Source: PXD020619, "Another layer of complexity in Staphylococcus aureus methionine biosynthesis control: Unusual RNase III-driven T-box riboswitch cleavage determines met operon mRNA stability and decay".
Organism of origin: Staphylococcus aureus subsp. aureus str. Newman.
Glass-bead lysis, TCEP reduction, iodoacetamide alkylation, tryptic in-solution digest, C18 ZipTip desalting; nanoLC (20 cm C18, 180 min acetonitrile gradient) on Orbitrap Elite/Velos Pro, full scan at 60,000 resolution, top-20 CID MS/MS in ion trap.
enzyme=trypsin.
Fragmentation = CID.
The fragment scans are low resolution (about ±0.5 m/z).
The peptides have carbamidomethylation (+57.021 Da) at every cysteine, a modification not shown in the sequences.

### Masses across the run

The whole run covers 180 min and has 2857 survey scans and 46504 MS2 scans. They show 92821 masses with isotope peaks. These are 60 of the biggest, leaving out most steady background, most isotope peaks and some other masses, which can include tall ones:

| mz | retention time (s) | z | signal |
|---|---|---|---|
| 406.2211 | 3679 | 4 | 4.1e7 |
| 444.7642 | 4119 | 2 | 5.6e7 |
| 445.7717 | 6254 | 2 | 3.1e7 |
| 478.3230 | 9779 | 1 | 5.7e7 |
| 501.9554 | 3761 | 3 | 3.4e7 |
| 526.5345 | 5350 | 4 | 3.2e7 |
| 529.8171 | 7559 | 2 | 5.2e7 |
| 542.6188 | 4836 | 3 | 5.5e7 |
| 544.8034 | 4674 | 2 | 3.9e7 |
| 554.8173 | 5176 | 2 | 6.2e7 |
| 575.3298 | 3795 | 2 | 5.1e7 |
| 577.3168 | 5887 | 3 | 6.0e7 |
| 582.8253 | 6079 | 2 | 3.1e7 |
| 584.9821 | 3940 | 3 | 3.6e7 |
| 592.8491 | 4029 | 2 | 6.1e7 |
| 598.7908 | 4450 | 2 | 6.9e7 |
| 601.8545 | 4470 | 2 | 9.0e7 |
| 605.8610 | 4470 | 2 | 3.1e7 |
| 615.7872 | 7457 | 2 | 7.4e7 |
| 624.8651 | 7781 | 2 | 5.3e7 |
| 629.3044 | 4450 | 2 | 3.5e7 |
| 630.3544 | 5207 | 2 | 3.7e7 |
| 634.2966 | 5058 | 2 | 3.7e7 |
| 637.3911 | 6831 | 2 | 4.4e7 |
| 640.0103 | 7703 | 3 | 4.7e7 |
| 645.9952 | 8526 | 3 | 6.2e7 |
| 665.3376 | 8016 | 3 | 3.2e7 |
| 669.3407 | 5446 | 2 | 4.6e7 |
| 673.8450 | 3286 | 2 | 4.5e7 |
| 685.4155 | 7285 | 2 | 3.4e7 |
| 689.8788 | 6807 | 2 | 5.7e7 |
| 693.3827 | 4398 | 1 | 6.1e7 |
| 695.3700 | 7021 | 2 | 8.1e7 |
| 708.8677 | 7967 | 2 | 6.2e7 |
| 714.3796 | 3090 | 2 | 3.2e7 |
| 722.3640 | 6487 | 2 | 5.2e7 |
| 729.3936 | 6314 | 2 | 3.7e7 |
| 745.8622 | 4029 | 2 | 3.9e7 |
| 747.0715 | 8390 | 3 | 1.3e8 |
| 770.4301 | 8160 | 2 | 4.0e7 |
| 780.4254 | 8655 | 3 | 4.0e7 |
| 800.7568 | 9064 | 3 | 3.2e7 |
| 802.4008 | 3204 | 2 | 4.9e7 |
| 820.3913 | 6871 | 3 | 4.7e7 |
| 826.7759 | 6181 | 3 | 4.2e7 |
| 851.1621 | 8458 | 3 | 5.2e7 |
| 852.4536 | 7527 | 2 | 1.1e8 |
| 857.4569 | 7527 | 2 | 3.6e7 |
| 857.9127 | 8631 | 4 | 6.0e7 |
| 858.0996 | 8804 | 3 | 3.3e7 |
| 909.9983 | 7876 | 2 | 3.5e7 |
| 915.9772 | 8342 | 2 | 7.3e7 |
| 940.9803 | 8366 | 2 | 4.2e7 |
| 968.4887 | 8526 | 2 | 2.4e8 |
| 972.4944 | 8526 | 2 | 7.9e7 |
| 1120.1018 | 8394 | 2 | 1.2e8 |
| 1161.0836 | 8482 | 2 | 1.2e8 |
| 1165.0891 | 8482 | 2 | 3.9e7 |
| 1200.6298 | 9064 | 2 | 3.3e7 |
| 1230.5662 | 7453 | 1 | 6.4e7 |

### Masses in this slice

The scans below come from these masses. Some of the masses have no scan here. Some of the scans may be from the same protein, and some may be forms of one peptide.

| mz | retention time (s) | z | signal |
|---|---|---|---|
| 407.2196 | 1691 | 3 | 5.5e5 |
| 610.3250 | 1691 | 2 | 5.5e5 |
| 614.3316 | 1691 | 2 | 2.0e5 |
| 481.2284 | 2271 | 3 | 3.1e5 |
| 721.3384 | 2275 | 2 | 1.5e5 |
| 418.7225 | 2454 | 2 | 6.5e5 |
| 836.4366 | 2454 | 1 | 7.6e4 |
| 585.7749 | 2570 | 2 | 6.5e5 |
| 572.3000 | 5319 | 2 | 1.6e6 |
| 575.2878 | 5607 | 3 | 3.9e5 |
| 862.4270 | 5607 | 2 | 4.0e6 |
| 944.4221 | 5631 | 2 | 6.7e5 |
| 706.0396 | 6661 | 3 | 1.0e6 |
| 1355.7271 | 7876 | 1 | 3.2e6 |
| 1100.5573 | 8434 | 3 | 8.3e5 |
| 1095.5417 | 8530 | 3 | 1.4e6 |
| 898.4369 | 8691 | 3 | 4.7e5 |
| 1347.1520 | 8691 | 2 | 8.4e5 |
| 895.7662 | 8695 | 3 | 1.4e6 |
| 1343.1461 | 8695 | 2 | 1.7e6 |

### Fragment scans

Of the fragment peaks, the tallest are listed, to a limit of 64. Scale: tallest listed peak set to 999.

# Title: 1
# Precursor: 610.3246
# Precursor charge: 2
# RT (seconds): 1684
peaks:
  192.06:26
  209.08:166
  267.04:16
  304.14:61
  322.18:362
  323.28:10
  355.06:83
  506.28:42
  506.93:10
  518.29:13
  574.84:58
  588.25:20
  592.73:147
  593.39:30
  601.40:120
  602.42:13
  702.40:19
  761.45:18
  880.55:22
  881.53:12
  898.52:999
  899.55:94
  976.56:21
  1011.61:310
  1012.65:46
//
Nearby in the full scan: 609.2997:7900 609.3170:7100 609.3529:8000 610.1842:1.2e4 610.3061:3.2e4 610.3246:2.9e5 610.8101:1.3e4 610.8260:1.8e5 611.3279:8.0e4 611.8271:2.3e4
Best match: AHLPVNENTPK - 99%
Peak identities: 702.40 -> y6, 898.52 -> y8, 1011.61 -> y9, 506.28 -> y9++, 574.84 -> y10++, 209.08 -> b2, 322.18 -> b3, 518.29 -> b5, 761.45 -> b7, 976.56 -> b9, 880.55 -> y8-H2O, 192.06 -> b2-NH3, 304.14 -> b3-H2O, 601.40 -> precursor-H2O++, 899.55 -> y8 M+1, 1012.65 -> y9 M+1

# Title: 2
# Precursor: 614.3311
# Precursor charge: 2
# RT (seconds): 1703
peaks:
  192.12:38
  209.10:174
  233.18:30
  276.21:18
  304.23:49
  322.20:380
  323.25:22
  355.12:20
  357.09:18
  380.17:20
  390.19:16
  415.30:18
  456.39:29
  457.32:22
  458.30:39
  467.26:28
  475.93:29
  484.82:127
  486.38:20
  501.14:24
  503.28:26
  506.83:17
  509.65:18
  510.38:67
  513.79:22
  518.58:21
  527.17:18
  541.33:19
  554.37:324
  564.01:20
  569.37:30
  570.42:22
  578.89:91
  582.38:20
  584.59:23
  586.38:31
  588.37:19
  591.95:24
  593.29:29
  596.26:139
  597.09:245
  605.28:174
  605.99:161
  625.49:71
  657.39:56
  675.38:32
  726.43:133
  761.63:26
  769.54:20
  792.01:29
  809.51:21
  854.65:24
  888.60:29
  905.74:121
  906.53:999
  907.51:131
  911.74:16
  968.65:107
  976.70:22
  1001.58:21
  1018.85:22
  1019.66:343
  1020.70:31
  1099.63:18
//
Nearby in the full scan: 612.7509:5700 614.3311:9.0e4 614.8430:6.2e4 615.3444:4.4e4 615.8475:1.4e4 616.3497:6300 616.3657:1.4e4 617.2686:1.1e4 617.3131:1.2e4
Against scan 1, the neutral mass is about 8.01 Da heavier. Shared peaks include scan 1's b2 and b3. Moved by the same mass, divided by the ion's charge: scan 1's y8 to 906.53, y9 to 1019.66, y9++ to 510.38, y10++ to 578.89.
Best match: AHLPVNENTPK[Label:13C(6)15N(2)] - 99%
Peak identities: 467.26 -> y4, 596.26 -> y5, 809.51 -> y7, 906.53 -> y8, 1019.66 -> y9, 510.38 -> y9++, 578.89 -> y10++, 209.10 -> b2, 322.20 -> b3, 1001.58 -> y9-H2O, 192.12 -> b2-NH3, 304.23 -> b3-H2O, 605.28 -> precursor-H2O++, 907.51 -> y8 M+1, 1020.70 -> y9 M+1

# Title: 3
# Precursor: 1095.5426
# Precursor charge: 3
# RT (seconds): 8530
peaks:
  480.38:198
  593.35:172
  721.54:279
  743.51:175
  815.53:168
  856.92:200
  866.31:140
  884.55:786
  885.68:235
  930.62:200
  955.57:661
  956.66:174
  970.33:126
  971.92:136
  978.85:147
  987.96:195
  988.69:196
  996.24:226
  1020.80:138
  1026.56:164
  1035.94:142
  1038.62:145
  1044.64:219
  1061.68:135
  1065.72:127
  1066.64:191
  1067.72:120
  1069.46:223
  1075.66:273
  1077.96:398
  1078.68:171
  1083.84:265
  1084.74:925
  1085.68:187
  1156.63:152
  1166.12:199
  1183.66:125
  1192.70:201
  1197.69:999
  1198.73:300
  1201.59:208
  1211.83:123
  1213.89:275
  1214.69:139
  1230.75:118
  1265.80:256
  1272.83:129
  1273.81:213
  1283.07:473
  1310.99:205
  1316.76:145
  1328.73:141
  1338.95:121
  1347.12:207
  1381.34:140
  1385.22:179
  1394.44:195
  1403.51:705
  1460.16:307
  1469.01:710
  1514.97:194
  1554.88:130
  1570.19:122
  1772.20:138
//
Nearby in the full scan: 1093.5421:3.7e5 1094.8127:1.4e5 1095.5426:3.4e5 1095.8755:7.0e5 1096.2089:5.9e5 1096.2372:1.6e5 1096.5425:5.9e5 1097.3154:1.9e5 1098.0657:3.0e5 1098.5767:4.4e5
Best match: ATNALKESN[Deamidated]GLIDSVTDDEILEAYQLMTTK - 70%; alternatively ATN[Deamidated]ALKESNGLIDSVTDDEILEAYQLMTTK - 10%; alternatively other - 20%
The fragments leave the site open.
Peak identities (top candidate): 480.38 -> y4, 593.35 -> y5, 721.54 -> y6, 884.55 -> y7, 955.57 -> y8, 1084.74 -> y9, 1197.69 -> y10, 1310.99 -> y11, 1554.88 -> y13, 1038.62 -> y28+++, 815.53 -> b8, 930.62 -> b9, 1213.89 -> b12, 1328.73 -> b13, 1514.97 -> b15, 866.31 -> b17++, 1044.64 -> b20++, 1283.07 -> b24++, 1347.12 -> b25++, 1403.51 -> b26++, 1469.01 -> b27++, 1570.19 -> b29++, 1273.81 -> b24-H2O++, 1394.44 -> b26-H2O++, 885.68 -> y7 M+1, 956.66 -> y8 M+1, 1085.68 -> y9 M+1, 1198.73 -> y10 M+1

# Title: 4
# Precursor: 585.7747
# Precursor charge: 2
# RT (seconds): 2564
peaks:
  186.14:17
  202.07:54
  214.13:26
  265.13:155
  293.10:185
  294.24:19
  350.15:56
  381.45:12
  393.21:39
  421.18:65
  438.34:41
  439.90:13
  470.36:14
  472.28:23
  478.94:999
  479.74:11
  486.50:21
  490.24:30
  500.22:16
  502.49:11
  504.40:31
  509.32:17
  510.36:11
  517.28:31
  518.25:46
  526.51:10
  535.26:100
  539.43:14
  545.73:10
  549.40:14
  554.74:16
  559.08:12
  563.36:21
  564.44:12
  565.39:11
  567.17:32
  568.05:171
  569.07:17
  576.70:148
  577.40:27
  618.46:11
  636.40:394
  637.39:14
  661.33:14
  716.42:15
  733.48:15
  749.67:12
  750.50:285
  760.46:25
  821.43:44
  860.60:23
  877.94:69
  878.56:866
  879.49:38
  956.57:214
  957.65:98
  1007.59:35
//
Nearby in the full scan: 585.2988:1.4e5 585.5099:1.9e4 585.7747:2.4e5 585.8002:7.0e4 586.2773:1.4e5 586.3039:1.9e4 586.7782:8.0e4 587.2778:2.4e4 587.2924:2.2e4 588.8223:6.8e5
Best match: YEGANPTGSFK - 99%
Peak identities: 438.34 -> y4, 636.40 -> y6, 750.50 -> y7, 821.43 -> y8, 878.56 -> y9, 504.40 -> y10++, 293.10 -> b2, 350.15 -> b3, 421.18 -> b4, 535.26 -> b5, 860.60 -> y9-H2O, 517.28 -> b5-H2O, 518.25 -> b5-NH3, 265.13 -> a2, 393.21 -> a4, 576.70 -> precursor-H2O++, 637.39 -> y6 M+1, 879.49 -> y9 M+1

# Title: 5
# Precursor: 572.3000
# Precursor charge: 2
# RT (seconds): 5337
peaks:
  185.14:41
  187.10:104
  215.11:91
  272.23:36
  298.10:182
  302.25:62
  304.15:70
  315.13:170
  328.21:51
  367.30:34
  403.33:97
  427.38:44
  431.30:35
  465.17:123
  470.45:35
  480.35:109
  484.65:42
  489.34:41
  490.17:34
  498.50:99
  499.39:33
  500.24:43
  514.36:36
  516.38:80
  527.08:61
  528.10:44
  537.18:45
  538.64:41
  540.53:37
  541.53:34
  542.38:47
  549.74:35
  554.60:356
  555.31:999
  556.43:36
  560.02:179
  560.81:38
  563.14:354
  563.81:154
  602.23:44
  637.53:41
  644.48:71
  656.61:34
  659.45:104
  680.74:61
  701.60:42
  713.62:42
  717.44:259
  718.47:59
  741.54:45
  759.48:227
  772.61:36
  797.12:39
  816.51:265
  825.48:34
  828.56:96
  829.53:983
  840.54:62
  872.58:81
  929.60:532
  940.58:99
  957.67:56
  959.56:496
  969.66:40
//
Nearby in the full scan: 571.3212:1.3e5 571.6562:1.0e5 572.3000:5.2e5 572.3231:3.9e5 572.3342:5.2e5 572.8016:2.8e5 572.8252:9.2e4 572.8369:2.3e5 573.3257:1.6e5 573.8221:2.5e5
Best match: WQGLVEEFK[Label:13C(6)15N(2)] - 99%
Peak identities: 302.25 -> y2, 431.30 -> y3, 560.02 -> y4, 659.45 -> y5, 772.61 -> y6, 829.53 -> y7, 957.67 -> y8, 315.13 -> b2, 542.38 -> y4-H2O, 940.58 -> y8-NH3, 298.10 -> b2-NH3, 825.48 -> b7-NH3, 563.14 -> precursor-H2O++

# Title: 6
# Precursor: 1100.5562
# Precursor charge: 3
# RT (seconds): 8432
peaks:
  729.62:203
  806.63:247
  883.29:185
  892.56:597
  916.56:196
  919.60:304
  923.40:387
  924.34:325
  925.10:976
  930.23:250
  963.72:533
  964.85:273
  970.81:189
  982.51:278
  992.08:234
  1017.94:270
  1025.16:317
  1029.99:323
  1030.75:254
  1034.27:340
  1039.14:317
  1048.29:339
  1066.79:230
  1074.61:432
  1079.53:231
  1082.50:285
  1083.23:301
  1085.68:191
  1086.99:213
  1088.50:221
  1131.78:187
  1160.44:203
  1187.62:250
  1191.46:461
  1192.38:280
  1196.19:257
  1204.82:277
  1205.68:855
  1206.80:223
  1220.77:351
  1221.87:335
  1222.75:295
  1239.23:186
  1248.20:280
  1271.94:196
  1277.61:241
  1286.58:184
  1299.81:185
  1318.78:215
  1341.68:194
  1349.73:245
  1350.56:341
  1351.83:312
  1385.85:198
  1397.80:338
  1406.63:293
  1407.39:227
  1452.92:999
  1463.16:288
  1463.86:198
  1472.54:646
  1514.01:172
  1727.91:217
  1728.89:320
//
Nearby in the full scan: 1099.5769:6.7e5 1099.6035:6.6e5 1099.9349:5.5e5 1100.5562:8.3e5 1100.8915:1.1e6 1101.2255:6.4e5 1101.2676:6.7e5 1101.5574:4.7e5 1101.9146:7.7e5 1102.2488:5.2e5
Best match: ATNALK[Label:13C(6)15N(2)]ESNGLIDSVTDDEILEAYQLMTTK[Label:13C(6)15N(2)] - 90%
Peak identities: 729.62 -> y6, 892.56 -> y7, 963.72 -> y8, 1205.68 -> y10, 1318.78 -> y11, 1239.23 -> y22++, 1220.77 -> b12, 1048.29 -> b20++, 1204.82 -> b23++, 1286.58 -> b24++, 1350.56 -> b25++, 1472.54 -> b27++, 1187.62 -> y10-H2O, 919.60 -> b9-H2O, 1514.01 -> b28-H2O++, 964.85 -> y8 M+1, 1206.80 -> y10 M+1, 1221.87 -> b12 M+1

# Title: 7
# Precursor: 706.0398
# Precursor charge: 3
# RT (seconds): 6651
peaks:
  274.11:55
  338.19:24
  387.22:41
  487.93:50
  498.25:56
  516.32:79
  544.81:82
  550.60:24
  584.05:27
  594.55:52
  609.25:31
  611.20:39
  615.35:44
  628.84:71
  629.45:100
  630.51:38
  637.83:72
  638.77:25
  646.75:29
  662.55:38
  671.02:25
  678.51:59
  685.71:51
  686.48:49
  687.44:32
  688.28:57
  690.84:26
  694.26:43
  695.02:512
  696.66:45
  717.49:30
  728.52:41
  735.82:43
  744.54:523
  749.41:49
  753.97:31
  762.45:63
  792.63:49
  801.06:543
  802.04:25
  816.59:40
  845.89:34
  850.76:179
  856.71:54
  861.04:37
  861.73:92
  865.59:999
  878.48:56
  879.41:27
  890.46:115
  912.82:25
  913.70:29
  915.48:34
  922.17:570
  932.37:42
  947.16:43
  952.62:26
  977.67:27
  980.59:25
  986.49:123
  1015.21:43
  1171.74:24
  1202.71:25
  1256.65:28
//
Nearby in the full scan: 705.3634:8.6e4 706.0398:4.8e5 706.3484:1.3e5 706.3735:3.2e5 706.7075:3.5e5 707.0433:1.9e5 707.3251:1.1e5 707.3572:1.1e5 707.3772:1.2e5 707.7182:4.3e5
Best match: SGEIELVNSVNPFRIEGQK - 99%
Peak identities: 544.81 -> y9++, 594.55 -> y10++, 695.02 -> y12++, 744.54 -> y13++, 801.06 -> y14++, 865.59 -> y15++, 922.17 -> y16++, 986.49 -> y17++, 1015.21 -> y18++, 274.11 -> b3, 387.22 -> b4, 516.32 -> b5, 629.45 -> b6, 728.52 -> b7, 498.25 -> b5-H2O, 630.51 -> b6 M+1

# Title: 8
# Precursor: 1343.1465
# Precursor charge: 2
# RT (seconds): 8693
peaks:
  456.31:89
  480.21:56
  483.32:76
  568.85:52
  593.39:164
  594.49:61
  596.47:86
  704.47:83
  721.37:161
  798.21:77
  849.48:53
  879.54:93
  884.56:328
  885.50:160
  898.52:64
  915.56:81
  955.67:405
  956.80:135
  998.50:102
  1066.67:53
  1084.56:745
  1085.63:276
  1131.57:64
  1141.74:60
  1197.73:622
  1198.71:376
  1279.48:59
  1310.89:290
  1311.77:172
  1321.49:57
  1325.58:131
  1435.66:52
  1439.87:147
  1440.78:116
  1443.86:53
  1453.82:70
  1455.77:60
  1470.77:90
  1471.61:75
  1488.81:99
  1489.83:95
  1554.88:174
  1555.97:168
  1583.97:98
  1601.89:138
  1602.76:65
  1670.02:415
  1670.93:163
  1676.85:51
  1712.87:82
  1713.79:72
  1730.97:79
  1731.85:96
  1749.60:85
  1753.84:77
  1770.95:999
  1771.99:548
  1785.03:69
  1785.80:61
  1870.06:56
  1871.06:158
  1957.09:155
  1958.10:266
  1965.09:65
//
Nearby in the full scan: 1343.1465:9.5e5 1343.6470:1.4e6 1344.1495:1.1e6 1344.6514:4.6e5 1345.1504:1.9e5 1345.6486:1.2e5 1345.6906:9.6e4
Best match: ESNGLIDSVTDDEILEAYQLMTTK - 99%
Peak identities: 480.21 -> y4, 593.39 -> y5, 721.37 -> y6, 884.56 -> y7, 955.67 -> y8, 1084.56 -> y9, 1197.73 -> y10, 1310.89 -> y11, 1439.87 -> y12, 1554.88 -> y13, 1670.02 -> y14, 1770.95 -> y15, 1870.06 -> y16, 1957.09 -> y17, 915.56 -> b9, 1131.57 -> b11, 1488.81 -> b14, 1601.89 -> b15, 1730.97 -> b16, 1965.09 -> b18, 704.47 -> y6-NH3, 1066.67 -> y9-H2O, 1753.84 -> y15-NH3, 483.32 -> b5-H2O, 596.47 -> b6-H2O, 898.52 -> b9-NH3, 998.50 -> b10-H2O, 1470.77 -> b14-H2O, 1583.97 -> b15-H2O, 1712.87 -> b16-H2O, 1785.03 -> b17-NH3, 594.49 -> y5 M+1, 885.50 -> y7 M+1, 956.80 -> y8 M+1, 1085.63 -> y9 M+1, 1198.71 -> y10 M+1, 1311.77 -> y11 M+1, 1440.78 -> y12 M+1, 1471.61 -> b14-H2O M+1, 1489.83 -> b14 M+1, 1555.97 -> y13 M+1, 1602.76 -> b15 M+1, 1670.93 -> y14 M+1, 1731.85 -> b16 M+1, 1771.99 -> y15 M+1

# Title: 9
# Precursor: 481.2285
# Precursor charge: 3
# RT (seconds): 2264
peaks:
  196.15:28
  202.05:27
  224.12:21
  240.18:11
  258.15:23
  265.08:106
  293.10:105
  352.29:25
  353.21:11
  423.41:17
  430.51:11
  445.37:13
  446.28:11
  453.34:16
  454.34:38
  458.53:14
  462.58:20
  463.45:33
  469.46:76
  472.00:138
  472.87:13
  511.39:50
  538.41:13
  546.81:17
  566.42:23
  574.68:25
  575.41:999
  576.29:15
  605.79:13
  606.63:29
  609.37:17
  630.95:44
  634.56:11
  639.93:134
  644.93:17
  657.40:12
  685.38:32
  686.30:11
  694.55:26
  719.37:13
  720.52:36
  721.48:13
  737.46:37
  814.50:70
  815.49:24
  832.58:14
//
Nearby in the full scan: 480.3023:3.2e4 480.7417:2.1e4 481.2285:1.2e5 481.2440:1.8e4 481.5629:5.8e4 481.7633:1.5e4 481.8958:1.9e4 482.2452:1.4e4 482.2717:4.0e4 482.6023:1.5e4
Best match: YEGANPTGSFKDR - 99%
Peak identities: 454.34 -> y8++, 511.39 -> y9++, 575.41 -> y11++, 639.93 -> y12++, 293.10 -> b2, 566.42 -> y11-H2O++, 630.95 -> y12-H2O++, 265.08 -> a2

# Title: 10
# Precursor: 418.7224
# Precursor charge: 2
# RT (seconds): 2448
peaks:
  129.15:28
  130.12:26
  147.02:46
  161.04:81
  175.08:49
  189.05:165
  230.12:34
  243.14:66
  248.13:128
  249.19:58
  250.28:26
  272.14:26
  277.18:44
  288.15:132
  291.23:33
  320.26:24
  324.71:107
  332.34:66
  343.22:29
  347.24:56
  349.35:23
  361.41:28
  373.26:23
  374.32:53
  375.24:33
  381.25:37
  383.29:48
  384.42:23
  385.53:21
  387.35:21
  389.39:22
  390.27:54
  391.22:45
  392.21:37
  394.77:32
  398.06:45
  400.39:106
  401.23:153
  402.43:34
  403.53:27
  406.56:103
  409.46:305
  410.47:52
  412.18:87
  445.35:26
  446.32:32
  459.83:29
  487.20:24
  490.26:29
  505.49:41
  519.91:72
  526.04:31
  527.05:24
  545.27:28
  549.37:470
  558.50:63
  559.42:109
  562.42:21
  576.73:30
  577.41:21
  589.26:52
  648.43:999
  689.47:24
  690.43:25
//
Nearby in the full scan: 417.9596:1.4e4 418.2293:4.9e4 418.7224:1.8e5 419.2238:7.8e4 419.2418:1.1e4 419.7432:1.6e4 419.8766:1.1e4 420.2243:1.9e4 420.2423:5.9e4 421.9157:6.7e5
Best match: GMVMAVTK - 99%
Peak identities: 248.13 -> y2, 347.24 -> y3, 549.37 -> y5, 648.43 -> y6, 324.71 -> y6++, 189.05 -> b2, 288.15 -> b3, 490.26 -> b5, 589.26 -> b6, 690.43 -> b7, 129.15 -> y1-H2O, 230.12 -> y2-H2O, 161.04 -> a2, 401.23 -> y4-NH3 or b4-H2O, 409.46 -> precursor-H2O++

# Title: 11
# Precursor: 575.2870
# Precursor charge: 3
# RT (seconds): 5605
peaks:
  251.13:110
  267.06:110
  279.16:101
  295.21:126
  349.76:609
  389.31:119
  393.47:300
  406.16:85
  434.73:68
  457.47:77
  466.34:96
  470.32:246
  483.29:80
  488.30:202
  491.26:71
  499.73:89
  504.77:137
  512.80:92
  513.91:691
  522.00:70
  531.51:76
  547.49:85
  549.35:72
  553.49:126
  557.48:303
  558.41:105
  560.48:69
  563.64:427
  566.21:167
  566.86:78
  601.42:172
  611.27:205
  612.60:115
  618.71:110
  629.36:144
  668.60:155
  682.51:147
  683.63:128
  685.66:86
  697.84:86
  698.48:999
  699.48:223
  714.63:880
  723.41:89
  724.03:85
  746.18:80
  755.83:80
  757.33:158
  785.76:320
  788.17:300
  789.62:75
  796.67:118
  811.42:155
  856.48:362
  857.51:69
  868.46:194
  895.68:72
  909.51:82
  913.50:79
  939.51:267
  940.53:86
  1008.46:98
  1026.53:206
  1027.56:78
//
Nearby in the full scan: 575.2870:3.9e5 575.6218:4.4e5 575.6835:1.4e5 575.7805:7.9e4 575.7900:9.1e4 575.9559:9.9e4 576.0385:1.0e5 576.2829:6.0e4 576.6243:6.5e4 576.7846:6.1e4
Best match: MFGFQAEGASPIVQNK - 99%
Peak identities: 389.31 -> y3, 488.30 -> y4, 601.42 -> y5, 698.48 -> y6, 349.76 -> y6++, 393.47 -> y7++, 856.48 -> y8, 913.50 -> y9, 457.47 -> y9++, 522.00 -> y10++, 557.48 -> y11++, 279.16 -> b2, 483.29 -> b4, 611.27 -> b5, 682.51 -> b6, 811.42 -> b7, 868.46 -> b8, 434.73 -> b8++, 939.51 -> b9, 1026.53 -> b10, 513.91 -> b10++, 668.60 -> b13++, 789.62 -> b15++, 714.63 -> y14-H2O++, 788.17 -> y15-H2O++, 1008.46 -> b10-H2O, 504.77 -> b10-H2O++, 553.49 -> b11-H2O++, 251.13 -> a2, 470.32 -> b9++ or y4-H2O, 723.41 -> y14++ or b14-H2O++, 699.48 -> y6 M+1, 857.51 -> y8 M+1, 940.53 -> b9 M+1, 1027.56 -> b10 M+1

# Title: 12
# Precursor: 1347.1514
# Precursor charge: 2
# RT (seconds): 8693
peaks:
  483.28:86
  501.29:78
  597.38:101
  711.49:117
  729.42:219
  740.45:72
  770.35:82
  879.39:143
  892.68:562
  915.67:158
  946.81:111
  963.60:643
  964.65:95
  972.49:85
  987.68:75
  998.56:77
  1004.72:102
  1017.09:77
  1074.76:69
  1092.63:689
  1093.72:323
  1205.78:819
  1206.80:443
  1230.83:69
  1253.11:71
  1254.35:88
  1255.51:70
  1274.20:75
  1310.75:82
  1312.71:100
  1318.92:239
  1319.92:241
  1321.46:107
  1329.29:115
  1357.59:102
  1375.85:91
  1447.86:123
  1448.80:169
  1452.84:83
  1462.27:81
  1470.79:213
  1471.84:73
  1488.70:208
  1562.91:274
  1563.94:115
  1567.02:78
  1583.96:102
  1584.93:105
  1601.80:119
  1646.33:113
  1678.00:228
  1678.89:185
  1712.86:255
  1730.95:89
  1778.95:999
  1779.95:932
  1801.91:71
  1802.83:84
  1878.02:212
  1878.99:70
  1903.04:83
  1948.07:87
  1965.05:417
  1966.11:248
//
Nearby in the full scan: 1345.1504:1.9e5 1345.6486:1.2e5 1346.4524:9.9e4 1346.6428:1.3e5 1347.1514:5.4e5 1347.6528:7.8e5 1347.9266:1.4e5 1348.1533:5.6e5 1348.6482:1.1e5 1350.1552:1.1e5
Compared with scan 8, the neutral mass is about 8.01 Da heavier. Recurring here: scan 8's b9, b14, b15 and b16. Moved by the same mass: scan 8's y7 to 892.68, y8 to 963.60, y9 to 1092.63, y10 to 1205.78, y11 to 1318.92.
Best match: ESNGLIDSVTDDEILEAYQLMTTK[Label:13C(6)15N(2)] - 99%
Peak identities: 892.68 -> y7, 963.60 -> y8, 1092.63 -> y9, 1205.78 -> y10, 1318.92 -> y11, 1447.86 -> y12, 1562.91 -> y13, 1678.00 -> y14, 1778.95 -> y15, 1878.02 -> y16, 1965.05 -> y17, 501.29 -> b5, 915.67 -> b9, 1488.70 -> b14, 1601.80 -> b15, 1730.95 -> b16, 1801.91 -> b17, 1074.76 -> y9-H2O, 483.28 -> b5-H2O, 597.38 -> b6-NH3, 998.56 -> b10-H2O, 1357.59 -> b13-H2O, 1470.79 -> b14-H2O, 1712.86 -> b16-H2O, 711.49 -> y6-H2O or b7-H2O, 729.42 -> b7 or y6, 1948.07 -> y17-NH3 or b18-NH3, 964.65 -> y8 M+1, 1093.72 -> y9 M+1, 1206.80 -> y10 M+1, 1319.92 -> y11 M+1, 1563.94 -> y13 M+1, 1678.89 -> y14 M+1, 1779.95 -> y15 M+1, 1802.83 -> b17 M+1, 1878.99 -> y16 M+1, 1966.11 -> y17 M+1

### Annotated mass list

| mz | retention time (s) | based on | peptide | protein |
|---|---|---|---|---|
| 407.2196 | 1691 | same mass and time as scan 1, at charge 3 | AHLPVNENTPK | thrC |
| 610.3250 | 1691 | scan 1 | AHLPVNENTPK | thrC |
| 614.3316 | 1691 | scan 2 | AHLPVNENTPK[Label:13C(6)15N(2)] | thrC |
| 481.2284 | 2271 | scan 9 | YEGANPTGSFKDR | thrC |
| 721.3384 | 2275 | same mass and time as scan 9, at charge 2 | YEGANPTGSFKDR | thrC |
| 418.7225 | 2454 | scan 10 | GMVMAVTK | thrC |
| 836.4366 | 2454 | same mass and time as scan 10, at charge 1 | GMVMAVTK | thrC |
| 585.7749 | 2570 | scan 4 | YEGANPTGSFK | thrC |
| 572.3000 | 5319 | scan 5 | WQGLVEEFK[Label:13C(6)15N(2)] | thrC |
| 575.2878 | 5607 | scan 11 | MFGFQAEGASPIVQNK | thrC |
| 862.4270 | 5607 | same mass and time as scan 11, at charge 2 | MFGFQAEGASPIVQNK | thrC |
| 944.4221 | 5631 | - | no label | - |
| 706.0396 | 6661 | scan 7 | SGEIELVNSVNPFRIEGQK | thrC |
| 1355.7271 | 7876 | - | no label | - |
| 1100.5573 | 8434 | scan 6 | ATNALK[Label:13C(6)15N(2)]ESNGLIDSVTDDEILEAYQLMTTK[Label:13C(6)15N(2)] | thrC |
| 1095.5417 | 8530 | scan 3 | ATNALKESN[Deamidated]GLIDSVTDDEILEAYQLMTTK (uncertain) | thrC, if the peptide is right |
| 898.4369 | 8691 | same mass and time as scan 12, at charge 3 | ESNGLIDSVTDDEILEAYQLMTTK[Label:13C(6)15N(2)] | thrC |
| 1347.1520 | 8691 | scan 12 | ESNGLIDSVTDDEILEAYQLMTTK[Label:13C(6)15N(2)] | thrC |
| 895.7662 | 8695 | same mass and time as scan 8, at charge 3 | ESNGLIDSVTDDEILEAYQLMTTK | thrC |
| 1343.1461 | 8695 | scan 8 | ESNGLIDSVTDDEILEAYQLMTTK | thrC |

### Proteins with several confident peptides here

- Scans 1, 2, 4, 5, 6, 7, 8, 9, 10, 11 and 12: 9 peptides of Threonine synthase (thrC, A0A0H3KG89). These scans cover residues 4-23, 51-71, 147-165, 214-229 and 252-281 of its 353 residues. Scan 3 may belong here too.